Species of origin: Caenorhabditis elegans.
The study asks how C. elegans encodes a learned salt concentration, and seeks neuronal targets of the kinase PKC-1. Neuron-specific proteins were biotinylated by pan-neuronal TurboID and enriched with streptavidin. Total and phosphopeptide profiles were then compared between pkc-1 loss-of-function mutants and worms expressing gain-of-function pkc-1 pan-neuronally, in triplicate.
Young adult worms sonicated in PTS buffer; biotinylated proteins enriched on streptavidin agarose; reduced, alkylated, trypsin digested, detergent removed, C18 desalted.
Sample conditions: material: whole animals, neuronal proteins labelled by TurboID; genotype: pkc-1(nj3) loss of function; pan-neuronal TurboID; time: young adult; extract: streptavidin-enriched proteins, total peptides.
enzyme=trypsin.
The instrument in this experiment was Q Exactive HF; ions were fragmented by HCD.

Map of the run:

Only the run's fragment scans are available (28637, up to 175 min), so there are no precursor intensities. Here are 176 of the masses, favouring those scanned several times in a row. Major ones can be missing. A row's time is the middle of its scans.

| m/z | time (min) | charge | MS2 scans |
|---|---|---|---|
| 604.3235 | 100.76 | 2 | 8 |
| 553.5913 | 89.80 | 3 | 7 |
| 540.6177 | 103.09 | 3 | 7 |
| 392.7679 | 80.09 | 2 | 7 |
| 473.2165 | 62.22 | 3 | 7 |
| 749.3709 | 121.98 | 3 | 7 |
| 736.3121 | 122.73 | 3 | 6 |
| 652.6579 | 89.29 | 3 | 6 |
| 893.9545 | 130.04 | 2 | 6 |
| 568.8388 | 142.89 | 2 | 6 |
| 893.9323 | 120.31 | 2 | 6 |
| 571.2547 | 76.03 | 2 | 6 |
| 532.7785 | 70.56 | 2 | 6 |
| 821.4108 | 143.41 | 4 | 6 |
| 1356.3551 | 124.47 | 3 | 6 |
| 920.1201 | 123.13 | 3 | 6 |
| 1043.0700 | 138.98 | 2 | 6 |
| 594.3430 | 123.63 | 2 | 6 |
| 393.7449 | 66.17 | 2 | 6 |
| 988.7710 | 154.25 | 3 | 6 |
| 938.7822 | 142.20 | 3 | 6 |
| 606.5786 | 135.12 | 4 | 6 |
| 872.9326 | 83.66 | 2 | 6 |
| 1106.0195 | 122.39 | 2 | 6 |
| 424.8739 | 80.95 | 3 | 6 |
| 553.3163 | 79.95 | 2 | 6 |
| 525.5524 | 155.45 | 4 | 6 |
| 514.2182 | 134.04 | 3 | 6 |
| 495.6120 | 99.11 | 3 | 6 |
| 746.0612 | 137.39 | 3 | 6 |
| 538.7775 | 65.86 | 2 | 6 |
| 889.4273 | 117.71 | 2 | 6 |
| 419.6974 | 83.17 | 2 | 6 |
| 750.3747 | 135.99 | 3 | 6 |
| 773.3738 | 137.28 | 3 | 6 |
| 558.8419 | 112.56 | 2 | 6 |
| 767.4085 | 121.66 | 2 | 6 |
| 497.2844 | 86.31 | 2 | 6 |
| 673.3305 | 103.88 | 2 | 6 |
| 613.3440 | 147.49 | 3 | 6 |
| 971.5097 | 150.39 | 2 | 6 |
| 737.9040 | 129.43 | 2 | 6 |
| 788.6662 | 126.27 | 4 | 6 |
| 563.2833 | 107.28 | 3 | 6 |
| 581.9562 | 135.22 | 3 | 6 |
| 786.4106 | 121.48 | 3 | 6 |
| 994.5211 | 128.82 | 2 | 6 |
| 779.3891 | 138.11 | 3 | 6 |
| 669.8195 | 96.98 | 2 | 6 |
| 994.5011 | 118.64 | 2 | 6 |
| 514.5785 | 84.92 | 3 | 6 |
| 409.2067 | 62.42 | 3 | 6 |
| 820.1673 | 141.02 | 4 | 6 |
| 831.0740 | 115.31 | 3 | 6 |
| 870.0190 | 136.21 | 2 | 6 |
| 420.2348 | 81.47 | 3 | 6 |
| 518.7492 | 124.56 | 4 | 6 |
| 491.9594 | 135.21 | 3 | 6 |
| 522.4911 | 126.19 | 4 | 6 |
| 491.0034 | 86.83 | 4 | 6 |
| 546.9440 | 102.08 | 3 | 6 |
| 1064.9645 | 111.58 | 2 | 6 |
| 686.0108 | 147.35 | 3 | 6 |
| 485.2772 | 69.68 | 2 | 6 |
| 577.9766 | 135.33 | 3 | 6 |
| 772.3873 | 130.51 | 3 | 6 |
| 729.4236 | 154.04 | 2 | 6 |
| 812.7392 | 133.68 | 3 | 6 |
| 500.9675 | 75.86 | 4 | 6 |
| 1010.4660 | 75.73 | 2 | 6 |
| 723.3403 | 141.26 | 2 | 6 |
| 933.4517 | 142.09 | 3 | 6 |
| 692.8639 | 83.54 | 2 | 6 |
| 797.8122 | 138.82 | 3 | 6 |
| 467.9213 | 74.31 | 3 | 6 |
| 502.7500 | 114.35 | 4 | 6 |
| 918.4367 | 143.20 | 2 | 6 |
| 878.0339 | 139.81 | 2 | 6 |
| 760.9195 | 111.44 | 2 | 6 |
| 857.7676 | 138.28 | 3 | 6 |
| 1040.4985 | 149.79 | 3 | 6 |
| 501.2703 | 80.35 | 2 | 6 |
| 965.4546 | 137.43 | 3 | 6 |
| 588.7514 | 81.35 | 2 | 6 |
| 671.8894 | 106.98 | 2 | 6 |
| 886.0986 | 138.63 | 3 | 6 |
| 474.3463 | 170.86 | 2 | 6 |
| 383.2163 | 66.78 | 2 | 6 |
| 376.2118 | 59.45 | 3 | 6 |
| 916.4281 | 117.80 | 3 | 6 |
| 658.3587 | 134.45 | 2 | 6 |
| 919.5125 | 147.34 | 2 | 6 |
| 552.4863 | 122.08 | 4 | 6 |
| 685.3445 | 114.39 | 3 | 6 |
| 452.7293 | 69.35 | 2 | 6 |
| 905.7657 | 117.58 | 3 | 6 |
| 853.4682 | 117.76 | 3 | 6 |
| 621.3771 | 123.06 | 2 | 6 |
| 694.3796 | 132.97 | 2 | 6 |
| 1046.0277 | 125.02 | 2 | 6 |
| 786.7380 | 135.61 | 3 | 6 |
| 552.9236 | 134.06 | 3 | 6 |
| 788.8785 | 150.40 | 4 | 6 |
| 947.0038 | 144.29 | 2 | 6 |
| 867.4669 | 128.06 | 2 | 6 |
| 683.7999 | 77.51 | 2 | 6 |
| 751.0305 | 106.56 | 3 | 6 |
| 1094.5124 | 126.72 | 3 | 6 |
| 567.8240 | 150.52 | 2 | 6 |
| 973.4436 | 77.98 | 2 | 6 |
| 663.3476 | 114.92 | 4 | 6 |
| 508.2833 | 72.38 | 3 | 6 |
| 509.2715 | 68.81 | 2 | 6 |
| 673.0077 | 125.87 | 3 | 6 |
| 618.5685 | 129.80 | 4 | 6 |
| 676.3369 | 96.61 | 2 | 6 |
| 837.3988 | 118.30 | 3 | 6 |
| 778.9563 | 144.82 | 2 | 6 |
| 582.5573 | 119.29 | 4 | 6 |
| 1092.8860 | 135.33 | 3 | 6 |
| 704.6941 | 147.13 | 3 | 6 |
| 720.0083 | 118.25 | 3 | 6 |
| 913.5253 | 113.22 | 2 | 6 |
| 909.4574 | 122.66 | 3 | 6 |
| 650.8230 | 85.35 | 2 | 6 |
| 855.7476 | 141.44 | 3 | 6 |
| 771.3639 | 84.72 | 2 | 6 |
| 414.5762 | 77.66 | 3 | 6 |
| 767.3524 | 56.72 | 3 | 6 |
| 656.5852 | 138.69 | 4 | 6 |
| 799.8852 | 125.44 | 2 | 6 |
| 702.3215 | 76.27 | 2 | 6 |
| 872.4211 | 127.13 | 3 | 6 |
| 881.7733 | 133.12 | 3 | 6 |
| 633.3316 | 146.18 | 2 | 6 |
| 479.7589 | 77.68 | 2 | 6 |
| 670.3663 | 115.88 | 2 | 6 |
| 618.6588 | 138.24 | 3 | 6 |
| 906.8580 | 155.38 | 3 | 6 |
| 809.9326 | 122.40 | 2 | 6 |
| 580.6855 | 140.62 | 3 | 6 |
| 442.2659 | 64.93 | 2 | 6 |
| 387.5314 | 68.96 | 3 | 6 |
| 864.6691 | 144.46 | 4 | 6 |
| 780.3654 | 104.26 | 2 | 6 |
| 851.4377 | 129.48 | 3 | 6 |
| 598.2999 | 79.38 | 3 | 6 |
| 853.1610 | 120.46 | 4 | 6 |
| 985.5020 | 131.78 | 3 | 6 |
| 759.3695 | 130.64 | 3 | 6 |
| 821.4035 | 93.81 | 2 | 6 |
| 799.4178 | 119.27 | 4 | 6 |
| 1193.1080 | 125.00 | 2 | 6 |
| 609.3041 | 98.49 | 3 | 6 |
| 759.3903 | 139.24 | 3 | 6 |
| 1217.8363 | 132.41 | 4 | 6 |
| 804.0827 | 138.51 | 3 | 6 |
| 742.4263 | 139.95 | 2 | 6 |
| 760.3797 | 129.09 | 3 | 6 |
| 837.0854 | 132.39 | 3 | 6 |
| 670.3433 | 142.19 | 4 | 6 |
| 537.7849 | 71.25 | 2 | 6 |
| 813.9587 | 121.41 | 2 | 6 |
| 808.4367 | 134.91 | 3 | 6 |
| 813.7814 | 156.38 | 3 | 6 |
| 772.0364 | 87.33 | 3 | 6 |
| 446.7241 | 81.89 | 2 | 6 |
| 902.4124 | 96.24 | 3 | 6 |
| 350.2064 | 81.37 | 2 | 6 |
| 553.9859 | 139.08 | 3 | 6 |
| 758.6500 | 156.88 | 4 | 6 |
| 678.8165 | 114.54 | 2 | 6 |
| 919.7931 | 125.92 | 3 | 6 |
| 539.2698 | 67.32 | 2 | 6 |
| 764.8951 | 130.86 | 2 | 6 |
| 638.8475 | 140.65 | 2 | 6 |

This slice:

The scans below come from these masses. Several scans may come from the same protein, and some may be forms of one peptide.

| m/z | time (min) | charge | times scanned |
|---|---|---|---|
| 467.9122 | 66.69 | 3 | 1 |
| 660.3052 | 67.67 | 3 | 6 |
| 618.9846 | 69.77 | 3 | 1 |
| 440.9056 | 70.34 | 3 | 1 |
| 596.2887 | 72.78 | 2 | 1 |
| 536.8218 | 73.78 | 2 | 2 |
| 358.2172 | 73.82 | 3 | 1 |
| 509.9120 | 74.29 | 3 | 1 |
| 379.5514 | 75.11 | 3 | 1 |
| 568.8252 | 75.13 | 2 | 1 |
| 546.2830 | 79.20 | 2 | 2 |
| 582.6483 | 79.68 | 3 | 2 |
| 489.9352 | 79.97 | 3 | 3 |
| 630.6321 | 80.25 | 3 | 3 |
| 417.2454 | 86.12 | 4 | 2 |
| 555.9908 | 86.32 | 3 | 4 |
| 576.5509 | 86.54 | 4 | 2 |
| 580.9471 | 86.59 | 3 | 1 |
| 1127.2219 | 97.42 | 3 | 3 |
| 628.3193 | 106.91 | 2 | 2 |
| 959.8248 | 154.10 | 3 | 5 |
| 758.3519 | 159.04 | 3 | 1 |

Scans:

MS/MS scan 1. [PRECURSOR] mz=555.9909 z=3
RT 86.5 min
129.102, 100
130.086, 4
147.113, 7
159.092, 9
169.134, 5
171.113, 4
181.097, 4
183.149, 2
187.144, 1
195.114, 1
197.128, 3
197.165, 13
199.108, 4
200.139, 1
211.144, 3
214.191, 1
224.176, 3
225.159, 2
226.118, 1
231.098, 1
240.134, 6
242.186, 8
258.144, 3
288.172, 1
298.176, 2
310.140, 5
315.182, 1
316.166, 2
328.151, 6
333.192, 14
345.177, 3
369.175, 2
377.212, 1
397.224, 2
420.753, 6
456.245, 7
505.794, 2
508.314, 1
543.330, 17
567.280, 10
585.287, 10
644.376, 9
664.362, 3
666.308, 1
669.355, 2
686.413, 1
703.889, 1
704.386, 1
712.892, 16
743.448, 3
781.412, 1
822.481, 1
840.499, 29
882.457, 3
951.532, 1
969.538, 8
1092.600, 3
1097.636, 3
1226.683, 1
Putative peptide: KIPTEKEPVTPIWK (99%)
Interpreted peaks: 129.10 (y1-H2O), 130.09 (y1-NH3), 147.11 (y1), 159.09 (imm. W), 169.13 (int PV-CO), 171.11 (int PT-CO), 181.10 (int PT-H2O), 183.15 (int IP-CO), 197.13 (int PV), 199.11 (int PT), 211.14 (int IP), 214.19 (a2), 224.18 (b2-H2O), 225.16 (b2-NH3), 231.10 (int TE), 240.13 (int EK-H2O), 242.19 (b2), 258.14 (int EK), 298.18 (int PVT), 310.14 (int PTE-H2O), 315.18 (y2-H2O), 316.17 (y2-NH3), 328.15 (int PTE), 333.19 (y2), 397.22 (int PIW), 420.75 (y7++), 456.25 (int PTEK), 508.31 (int PVTPI), 543.33 (y4), 585.29 (int PTEKE), 644.38 (y5), 664.36 (y11++), 703.89 (y12-H2O++), 704.39 (y12-NH3++), 712.89 (y12++), 743.45 (y6), 822.48 (y7-H2O), 840.50 (y7), 951.53 (y8-H2O), 969.54 (y8), 1097.64 (y9), 1226.68 (y10)

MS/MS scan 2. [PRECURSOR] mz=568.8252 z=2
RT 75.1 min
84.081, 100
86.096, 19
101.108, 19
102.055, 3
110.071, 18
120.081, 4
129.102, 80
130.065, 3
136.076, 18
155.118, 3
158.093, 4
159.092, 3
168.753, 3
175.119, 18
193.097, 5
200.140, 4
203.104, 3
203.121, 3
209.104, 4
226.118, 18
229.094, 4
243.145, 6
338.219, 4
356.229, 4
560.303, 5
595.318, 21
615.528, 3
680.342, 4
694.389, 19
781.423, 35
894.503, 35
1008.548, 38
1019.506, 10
Putative peptide: KNLSVFTTAR (99%)
Interpreted peaks: 84.08 (imm. K-NH3), 86.10 (imm. L/I), 101.11 (a1), 120.08 (imm. F), 158.09 (y1-NH3), 175.12 (y1), 203.10 (int TT), 226.12 (b2-NH3), 243.15 (b2), 338.22 (b3-H2O), 356.23 (b3), 595.32 (y5), 694.39 (y6), 781.42 (y7), 894.50 (y8), 1008.55 (y9)

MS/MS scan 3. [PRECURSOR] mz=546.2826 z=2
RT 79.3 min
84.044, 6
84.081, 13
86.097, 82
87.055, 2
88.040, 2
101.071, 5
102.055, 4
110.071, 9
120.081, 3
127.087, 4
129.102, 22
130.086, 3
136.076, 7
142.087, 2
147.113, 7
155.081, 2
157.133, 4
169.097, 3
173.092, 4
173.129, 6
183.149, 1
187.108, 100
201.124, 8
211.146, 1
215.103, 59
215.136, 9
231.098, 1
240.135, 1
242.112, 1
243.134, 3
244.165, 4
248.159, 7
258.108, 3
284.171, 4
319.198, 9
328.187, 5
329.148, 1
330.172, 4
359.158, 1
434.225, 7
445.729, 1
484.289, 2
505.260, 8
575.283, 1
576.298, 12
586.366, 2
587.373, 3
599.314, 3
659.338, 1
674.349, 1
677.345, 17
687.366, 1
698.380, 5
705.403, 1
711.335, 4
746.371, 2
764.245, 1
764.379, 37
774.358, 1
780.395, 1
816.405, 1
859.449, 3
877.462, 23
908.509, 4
Putative peptide: DVLSTAADATK (99%)
Interpreted peaks: 84.08 (imm. K-NH3), 86.10 (imm. L/I), 88.04 (a1), 129.10 (y1-H2O), 130.09 (y1-NH3), 147.11 (y1), 155.08 (int TA-H2O), 173.09 (int TA), 173.13 (int LS-CO), 187.11 (a2), 201.12 (int LS), 215.10 (b2), 248.16 (y2), 258.11 (int AAD), 319.20 (y3), 328.19 (b3), 329.15 (int AADA), 330.17 (y7-H2O++), 359.16 (int TAAD), 434.23 (y4), 505.26 (y5), 576.30 (y6), 659.34 (y7-H2O), 677.35 (y7), 746.37 (y8-H2O), 764.38 (y8), 859.45 (y9-H2O), 877.46 (y9)

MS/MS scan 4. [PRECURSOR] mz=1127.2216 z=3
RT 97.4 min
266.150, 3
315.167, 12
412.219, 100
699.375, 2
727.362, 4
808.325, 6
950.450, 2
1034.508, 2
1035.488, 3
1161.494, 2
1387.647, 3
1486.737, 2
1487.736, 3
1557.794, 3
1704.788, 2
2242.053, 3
Putative peptide: IIPGANHESDPNAAVAAAQAASGQPVDTTGGVPPAQ (60%)
Interpreted peaks: 266.15 (int PPA), 315.17 (y3), 412.22 (y4), 1034.51 (b10), 1387.65 (b14), 1486.74 (b15), 1487.74 (b15 isotope), 1557.79 (b16), 2242.05 (b24)

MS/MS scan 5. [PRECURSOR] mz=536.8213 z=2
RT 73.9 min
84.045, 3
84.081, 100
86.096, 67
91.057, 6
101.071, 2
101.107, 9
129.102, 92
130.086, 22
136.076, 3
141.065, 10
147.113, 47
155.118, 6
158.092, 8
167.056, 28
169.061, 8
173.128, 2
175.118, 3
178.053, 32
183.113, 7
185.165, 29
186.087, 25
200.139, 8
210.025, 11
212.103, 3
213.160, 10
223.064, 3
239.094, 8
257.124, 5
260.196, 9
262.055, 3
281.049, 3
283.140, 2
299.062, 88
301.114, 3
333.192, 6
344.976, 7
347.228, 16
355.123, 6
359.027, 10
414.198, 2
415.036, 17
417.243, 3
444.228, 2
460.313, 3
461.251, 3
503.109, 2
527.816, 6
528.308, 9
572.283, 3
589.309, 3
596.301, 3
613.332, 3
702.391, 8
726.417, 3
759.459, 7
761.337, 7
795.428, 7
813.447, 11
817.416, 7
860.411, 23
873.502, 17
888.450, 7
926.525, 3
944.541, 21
Putative peptide: KANGEILSIK (99%)
Interpreted peaks: 84.05 (imm. E-H2O), 84.08 (imm. K-NH3), 86.10 (imm. L/I), 101.11 (a1), 129.10 (y1-H2O), 130.09 (y1-NH3), 147.11 (y1), 183.11 (b2-NH3), 200.14 (b2), 260.20 (y2), 301.11 (int NGE), 347.23 (y3), 414.20 (int NGEI), 460.31 (y4), 527.82 (p-H2O++), 528.31 (p-NH3++), 596.30 (b6-NH3), 613.33 (b6), 726.42 (b7), 759.46 (y7), 795.43 (b8-H2O), 813.45 (b8), 873.50 (y8), 926.53 (b9), 944.54 (y9)

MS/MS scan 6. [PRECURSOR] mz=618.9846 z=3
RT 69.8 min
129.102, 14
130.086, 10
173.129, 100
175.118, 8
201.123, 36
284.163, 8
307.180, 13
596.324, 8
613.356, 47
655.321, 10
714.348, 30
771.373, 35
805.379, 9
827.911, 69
Putative peptide: TVLNTQQAAEADPANRR (90%)
Interpreted peaks: 173.13 (a2), 175.12 (y1), 201.12 (b2), 307.18 (y5++), 596.32 (y5-NH3), 613.36 (y5), 655.32 (y12-NH3++), 714.35 (y13++), 771.37 (y14++), 827.91 (y15++)

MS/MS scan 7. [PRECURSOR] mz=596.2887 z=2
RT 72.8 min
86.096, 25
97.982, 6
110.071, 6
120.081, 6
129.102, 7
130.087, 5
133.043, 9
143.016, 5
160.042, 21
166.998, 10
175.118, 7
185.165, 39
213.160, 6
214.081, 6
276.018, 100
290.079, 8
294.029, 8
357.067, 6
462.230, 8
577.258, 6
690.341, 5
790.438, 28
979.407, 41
Putative peptide: LVC[Carbamidomethyl]ELDSAER (99%)
Interpreted peaks: 86.10 (imm. L/I), 133.04 (imm. C(cam)), 175.12 (y1), 185.17 (a2), 213.16 (b2), 462.23 (y4), 577.26 (y5), 690.34 (y6), 979.41 (y8)

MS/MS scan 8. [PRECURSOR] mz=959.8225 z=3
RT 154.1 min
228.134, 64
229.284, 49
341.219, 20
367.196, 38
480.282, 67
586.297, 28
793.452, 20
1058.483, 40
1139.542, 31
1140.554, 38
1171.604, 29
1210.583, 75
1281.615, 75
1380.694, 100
Putative peptide: EALEKDEGSVLVQVVAAC[Carbamidomethyl]GEEAILGYK (90%)
Interpreted peaks: 228.13 (int VQ), 341.22 (int LVQ), 367.20 (y3), 480.28 (y4), 586.30 (b11++), 793.45 (y7), 1058.48 (b10), 1139.54 (y10), 1140.55 (y10 isotope), 1171.60 (b11), 1210.58 (y11), 1281.62 (y12), 1380.69 (y13)

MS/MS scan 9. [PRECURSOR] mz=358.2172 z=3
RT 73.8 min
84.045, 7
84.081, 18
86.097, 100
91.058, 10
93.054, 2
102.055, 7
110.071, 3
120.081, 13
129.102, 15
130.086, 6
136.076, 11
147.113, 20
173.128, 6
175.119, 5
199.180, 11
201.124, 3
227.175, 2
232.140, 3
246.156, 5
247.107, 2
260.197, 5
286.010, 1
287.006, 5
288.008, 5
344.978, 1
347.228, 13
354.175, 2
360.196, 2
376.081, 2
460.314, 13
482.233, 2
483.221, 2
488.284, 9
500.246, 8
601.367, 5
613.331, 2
Same neutral mass as scan 5, in a different charge state and at about the same time. Shared peaks include scan 5's b6, y1, y2, y3 and y4.
Putative peptide: KANGEILSIK (99%)
Interpreted peaks: 84.05 (imm. E-H2O), 84.08 (imm. K-NH3), 86.10 (imm. L/I), 102.06 (imm. E), 129.10 (y1-H2O), 130.09 (y1-NH3), 147.11 (y1), 173.13 (int LS-CO), 199.18 (int IL-CO), 201.12 (int LS), 227.18 (int IL), 260.20 (y2), 347.23 (y3), 354.18 (b4-NH3), 460.31 (y4), 482.23 (b5-H2O), 483.22 (b5-NH3), 500.25 (b5), 613.33 (b6)

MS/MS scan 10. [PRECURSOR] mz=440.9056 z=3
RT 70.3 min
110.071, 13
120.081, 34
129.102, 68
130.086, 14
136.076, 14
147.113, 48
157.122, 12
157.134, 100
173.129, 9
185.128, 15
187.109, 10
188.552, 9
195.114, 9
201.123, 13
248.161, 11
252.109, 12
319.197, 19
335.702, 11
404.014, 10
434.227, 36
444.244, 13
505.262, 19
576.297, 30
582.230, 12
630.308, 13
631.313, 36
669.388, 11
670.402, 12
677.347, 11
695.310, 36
Compared with scan 3, the neutral mass is about 229.14 Da heavier. Shared peaks include that scan's y1, y2, y3, y4, y5, y6 and y7. Moved by the same mass: scan 3's b2 to 444.24 (b4 here).
Putative peptide: TKDVLSTAADATK (99%)
Interpreted peaks: 129.10 (y1-H2O), 130.09 (y1-NH3), 147.11 (y1), 248.16 (y2), 319.20 (y3), 434.23 (y4), 444.24 (b4), 505.26 (y5), 576.30 (y6), 677.35 (y7)

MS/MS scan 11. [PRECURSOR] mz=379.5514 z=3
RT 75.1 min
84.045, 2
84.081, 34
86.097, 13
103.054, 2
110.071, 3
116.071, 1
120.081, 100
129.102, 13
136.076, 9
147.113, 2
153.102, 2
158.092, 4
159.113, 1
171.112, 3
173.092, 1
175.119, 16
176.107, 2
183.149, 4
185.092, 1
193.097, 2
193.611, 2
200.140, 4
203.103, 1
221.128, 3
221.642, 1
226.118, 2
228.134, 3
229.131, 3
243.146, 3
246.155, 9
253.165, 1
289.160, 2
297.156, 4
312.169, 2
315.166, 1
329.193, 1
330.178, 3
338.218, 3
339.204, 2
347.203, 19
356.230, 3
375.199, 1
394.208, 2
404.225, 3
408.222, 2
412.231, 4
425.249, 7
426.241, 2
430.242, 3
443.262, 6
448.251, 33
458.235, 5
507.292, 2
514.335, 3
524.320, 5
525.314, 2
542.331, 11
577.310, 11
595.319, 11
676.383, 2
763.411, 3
The same neutral mass as scan 2, in a different charge state and at about the same time. The peaks in common include that scan's b2, b3, y1 and y5.
Putative peptide: KNLSVFTTAR (99%)
Interpreted peaks: 84.08 (imm. K-NH3), 86.10 (imm. L/I), 120.08 (imm. F), 158.09 (y1-NH3), 173.09 (int TA), 175.12 (y1), 185.09 (int TT-H2O), 200.14 (int NL-CO), 203.10 (int TT), 226.12 (b2-NH3), 228.13 (int NL), 229.13 (y2-NH3), 243.15 (b2), 246.16 (y2), 289.16 (y5-H2O++), 297.16 (int NLS-H2O), 315.17 (int NLS), 329.19 (y3-H2O), 330.18 (y3-NH3), 338.22 (b3-H2O), 339.20 (b3-NH3), 347.20 (y3), 356.23 (b3), 425.25 (b4-H2O), 430.24 (y4-H2O), 443.26 (b4), 448.25 (y4), 514.34 (a5), 524.32 (b5-H2O), 542.33 (b5), 577.31 (y5-H2O), 595.32 (y5), 676.38 (y6-H2O), 763.41 (y7-H2O)

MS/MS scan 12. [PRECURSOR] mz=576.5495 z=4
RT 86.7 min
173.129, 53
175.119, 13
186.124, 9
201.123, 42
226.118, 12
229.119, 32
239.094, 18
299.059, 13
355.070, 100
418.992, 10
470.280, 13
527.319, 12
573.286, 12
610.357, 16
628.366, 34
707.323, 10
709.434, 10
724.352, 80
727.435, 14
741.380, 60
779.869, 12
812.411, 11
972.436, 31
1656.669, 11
Putative peptide: GKVELTVEPAGIHC[Carbamidomethyl]APANFHR (99%)
Interpreted peaks: 173.13 (int TV-CO), 175.12 (y1), 186.12 (b2), 201.12 (int TV), 226.12 (int PAG), 229.12 (int VE), 527.32 (b5), 573.29 (y4), 610.36 (b6-H2O), 628.37 (b6), 724.35 (y13++), 727.44 (b7), 741.38 (y6), 779.87 (y14-H2O++), 812.41 (y7)

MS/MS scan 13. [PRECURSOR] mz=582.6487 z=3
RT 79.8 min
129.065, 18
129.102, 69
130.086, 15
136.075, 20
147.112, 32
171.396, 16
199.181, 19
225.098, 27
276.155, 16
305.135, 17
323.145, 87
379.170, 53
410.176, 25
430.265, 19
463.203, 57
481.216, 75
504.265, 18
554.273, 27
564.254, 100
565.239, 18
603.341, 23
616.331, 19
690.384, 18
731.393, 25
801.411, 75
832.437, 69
Putative peptide: KTTVDAGQLTQVEVEK (99%)
Interpreted peaks: 129.10 (y1-H2O), 130.09 (y1-NH3), 147.11 (y1), 276.16 (y2), 430.27 (b4), 504.27 (y4), 603.34 (y5), 616.33 (b6), 731.39 (y6), 801.41 (b8), 832.44 (y7)

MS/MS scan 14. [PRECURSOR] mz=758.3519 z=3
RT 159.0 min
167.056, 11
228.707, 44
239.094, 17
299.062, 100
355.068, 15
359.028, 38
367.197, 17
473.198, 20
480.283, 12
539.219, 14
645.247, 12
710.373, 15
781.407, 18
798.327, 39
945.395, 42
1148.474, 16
Putative peptide: HGMPDPYFMALTMATELYGK (90%)
Interpreted peaks: 367.20 (y3), 473.20 (b8++), 480.28 (y4), 710.37 (y6), 781.41 (y7), 798.33 (b7), 945.40 (b8)

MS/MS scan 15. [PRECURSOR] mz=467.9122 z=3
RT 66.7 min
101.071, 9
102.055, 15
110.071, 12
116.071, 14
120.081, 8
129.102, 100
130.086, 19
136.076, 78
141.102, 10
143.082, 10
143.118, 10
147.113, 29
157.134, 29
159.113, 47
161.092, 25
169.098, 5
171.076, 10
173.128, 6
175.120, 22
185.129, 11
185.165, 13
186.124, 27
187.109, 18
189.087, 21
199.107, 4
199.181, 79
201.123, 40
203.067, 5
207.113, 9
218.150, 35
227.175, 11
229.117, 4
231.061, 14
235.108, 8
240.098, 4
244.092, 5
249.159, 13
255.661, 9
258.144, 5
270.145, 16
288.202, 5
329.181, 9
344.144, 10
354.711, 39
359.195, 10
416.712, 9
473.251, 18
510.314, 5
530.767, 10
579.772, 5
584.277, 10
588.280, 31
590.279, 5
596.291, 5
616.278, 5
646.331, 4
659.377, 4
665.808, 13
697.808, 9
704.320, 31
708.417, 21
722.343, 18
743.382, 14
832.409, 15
Putative peptide: LIDDLKNNEEAK (99%)
Interpreted peaks: 102.06 (imm. E), 129.10 (y1-H2O), 130.09 (y1-NH3), 147.11 (y1), 199.18 (a2), 201.12 (y2-NH3), 218.15 (y2), 227.18 (b2), 329.18 (y3-H2O), 344.14 (int IDD), 416.71 (y7++), 473.25 (y8++), 530.77 (y9++), 579.77 (y10-NH3++), 584.28 (b10-NH3++), 588.28 (y10++), 590.28 (y5), 704.32 (y6), 832.41 (y7)

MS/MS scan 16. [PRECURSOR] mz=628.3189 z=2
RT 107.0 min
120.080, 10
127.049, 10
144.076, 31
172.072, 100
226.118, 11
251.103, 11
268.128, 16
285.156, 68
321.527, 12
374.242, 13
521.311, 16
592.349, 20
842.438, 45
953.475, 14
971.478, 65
Putative peptide: NGLESYAFNLK (99%)
Interpreted peaks: 120.08 (imm. F), 144.08 (a2), 172.07 (b2), 251.10 (int SY), 268.13 (b3-NH3), 285.16 (b3), 374.24 (y3), 521.31 (y4), 592.35 (y5), 842.44 (y7), 953.48 (y8-H2O), 971.48 (y8)

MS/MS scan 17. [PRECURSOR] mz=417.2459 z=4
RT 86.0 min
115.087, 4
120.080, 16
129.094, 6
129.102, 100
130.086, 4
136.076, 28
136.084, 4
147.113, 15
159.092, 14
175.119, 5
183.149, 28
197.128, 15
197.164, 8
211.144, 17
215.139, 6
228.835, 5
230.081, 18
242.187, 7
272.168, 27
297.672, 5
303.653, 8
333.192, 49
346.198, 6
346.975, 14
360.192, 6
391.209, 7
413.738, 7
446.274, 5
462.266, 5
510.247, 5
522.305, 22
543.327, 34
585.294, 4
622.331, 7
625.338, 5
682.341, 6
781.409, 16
Same neutral mass as scan 1, in a different charge state and at about the same time. Recurring here: scan 1's b2, y1, y2 and y4.
Putative peptide: KIPTEKEPVTPIWK (99%)
Interpreted peaks: 129.10 (y1-H2O), 130.09 (y1-NH3), 147.11 (y1), 159.09 (imm. W), 242.19 (b2), 272.17 (y4++), 333.19 (y2), 413.74 (b7++), 446.27 (y3), 462.27 (b8++), 543.33 (y4), 682.34 (int PTEKEP)

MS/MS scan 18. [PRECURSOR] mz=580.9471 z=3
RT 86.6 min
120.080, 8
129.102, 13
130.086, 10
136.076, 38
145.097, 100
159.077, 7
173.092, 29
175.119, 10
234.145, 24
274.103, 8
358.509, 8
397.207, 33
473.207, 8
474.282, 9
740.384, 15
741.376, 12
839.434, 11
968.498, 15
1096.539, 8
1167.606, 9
Putative peptide: TASGEQAQEVHEWIR (99%)
Interpreted peaks: 145.10 (a2), 159.08 (int AS), 173.09 (b2), 175.12 (y1), 274.10 (int SGE), 474.28 (y3), 740.38 (y5), 968.50 (y7)

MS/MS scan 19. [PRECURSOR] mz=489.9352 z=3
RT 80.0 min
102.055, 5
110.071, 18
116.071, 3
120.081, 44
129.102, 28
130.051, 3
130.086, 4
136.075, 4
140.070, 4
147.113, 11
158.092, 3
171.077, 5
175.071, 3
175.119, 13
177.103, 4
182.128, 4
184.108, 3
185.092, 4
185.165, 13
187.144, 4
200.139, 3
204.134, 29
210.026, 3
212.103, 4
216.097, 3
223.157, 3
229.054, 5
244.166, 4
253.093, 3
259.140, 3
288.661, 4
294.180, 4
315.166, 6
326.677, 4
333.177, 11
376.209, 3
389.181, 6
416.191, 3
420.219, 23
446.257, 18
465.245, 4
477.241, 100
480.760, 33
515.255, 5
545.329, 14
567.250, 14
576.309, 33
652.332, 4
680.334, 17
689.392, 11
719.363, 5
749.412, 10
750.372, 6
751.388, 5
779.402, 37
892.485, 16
Putative peptide: SQVHDIVLVGGSTR (99%)
Interpreted peaks: 110.07 (imm. H), 158.09 (y1-NH3), 175.12 (y1), 216.10 (b2), 253.09 (int HD), 259.14 (y2-NH3), 288.66 (y6++), 315.17 (b3), 420.22 (y4), 465.25 (int VHDI), 477.24 (y5), 567.25 (b5), 576.31 (y6), 680.33 (b6), 689.39 (y7), 779.40 (b7), 892.49 (b8)

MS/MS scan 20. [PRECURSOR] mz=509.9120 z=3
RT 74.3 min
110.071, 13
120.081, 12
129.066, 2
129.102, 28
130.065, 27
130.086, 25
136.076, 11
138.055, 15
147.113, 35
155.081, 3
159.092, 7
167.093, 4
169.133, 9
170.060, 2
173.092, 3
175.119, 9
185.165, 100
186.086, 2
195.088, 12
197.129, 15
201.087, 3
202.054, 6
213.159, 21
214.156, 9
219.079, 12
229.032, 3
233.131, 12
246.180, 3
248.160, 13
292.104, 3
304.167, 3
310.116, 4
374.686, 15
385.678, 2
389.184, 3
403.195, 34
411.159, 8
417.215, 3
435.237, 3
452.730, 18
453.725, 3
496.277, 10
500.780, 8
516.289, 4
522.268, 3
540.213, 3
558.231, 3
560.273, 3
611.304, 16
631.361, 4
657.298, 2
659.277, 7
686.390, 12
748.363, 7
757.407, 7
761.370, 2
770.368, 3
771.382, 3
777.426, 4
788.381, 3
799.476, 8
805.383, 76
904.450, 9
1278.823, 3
Putative peptide: not identified

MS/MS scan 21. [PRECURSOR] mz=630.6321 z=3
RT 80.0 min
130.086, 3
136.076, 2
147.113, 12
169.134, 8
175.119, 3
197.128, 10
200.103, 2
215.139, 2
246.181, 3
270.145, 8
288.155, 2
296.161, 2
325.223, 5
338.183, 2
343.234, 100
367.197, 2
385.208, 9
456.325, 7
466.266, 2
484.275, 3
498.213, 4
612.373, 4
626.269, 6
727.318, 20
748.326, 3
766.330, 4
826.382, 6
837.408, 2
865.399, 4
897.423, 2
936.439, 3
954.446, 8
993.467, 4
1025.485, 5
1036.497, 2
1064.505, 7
Putative peptide: EYRDTTVAGAVTQC[Carbamidomethyl]YR (99%)
Interpreted peaks: 136.08 (imm. Y), 175.12 (y1), 200.10 (int AGA), 338.18 (y2), 498.21 (y3), 626.27 (y4), 727.32 (y5), 748.33 (b6-H2O), 766.33 (b6), 826.38 (y6), 837.41 (a7), 865.40 (b7), 897.42 (y7), 936.44 (b8), 954.45 (y8), 993.47 (b9), 1025.49 (y9), 1064.51 (b10)

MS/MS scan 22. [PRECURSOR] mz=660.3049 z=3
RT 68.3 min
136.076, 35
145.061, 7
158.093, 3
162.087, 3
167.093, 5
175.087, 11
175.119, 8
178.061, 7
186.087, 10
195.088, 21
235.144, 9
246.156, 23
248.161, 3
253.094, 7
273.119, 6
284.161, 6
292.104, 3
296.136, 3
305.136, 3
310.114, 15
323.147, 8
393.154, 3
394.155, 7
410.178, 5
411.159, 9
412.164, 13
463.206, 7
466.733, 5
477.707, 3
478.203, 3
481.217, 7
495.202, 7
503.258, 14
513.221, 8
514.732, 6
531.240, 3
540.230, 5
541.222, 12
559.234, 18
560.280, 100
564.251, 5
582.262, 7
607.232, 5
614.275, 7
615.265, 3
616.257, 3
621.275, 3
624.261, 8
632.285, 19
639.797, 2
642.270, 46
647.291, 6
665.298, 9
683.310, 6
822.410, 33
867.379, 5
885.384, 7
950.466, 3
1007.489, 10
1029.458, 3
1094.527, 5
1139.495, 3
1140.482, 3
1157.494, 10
Putative peptide: no reliable match

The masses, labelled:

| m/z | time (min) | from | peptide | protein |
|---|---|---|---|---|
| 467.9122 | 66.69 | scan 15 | LIDDLKNNEEAK | ifc-2 |
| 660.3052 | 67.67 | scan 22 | unlabelled | - |
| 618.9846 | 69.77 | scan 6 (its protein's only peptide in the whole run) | TVLNTQQAAEADPANRR | mfn-1 (rests on one peptide) |
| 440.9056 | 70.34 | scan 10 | TKDVLSTAADATK | tpan-1 |
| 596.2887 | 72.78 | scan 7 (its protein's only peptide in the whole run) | LVC[Carbamidomethyl]ELDSAER | dnbp-1 (rests on one peptide) |
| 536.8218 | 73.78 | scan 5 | KANGEILSIK | rpl-18A |
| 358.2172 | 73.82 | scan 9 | KANGEILSIK | rpl-18A |
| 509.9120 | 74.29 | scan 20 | unlabelled | - |
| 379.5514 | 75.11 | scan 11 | KNLSVFTTAR | rpl-18A |
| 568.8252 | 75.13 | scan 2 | KNLSVFTTAR | rpl-18A |
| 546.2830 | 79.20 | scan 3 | DVLSTAADATK | tpan-1 |
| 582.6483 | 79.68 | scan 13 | KTTVDAGQLTQVEVEK | magu-3 |
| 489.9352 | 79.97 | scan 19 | SQVHDIVLVGGSTR | hsp-1 |
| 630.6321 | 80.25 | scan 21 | EYRDTTVAGAVTQC[Carbamidomethyl]YR | rpl-18A |
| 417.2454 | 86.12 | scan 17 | KIPTEKEPVTPIWK | rpl-18A |
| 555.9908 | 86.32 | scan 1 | KIPTEKEPVTPIWK | rpl-18A |
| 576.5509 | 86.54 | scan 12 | GKVELTVEPAGIHC[Carbamidomethyl]APANFHR | magu-3 |
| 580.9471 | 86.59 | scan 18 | TASGEQAQEVHEWIR | tpi-1 |
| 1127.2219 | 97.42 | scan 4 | IIPGANHESDPNAAVAAAQAASGQPVDTTGGVPPAQ (uncertain) | tpan-1, if the peptide is right |
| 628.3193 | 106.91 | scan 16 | NGLESYAFNLK | hsp-1 |
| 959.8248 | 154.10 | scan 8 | EALEKDEGSVLVQVVAAC[Carbamidomethyl]GEEAILGYK | iff-1 |
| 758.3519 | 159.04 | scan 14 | HGMPDPYFMALTMATELYGK | nduf-9 |

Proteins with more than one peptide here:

- Scans 1, 2, 5, 9, 11, 17 and 21: 4 peptides of Large ribosomal subunit protein eL20 (rpl-18A, O44480). These scans cover residues 19-32, 59-68, 99-114 and 165-174 of its 180 residues.
- Scans 3 and 10: 2 peptides of Antitoxin (tpan-1, Q9XXE2). These scans cover residues 16-28 of its 76 residues. Scan 4 may belong here too.
- Scans 12 and 13: 2 peptides of Guanylate kinase-like domain-containing protein (magu-3, P91182). These scans cover residues 136-151 and 194-214 of its 479 residues.
- Scans 16 and 19: 2 peptides of Heat shock protein hsp-1 (hsp-1, P09446). These scans cover residues 330-343 and 541-551 of its 640 residues.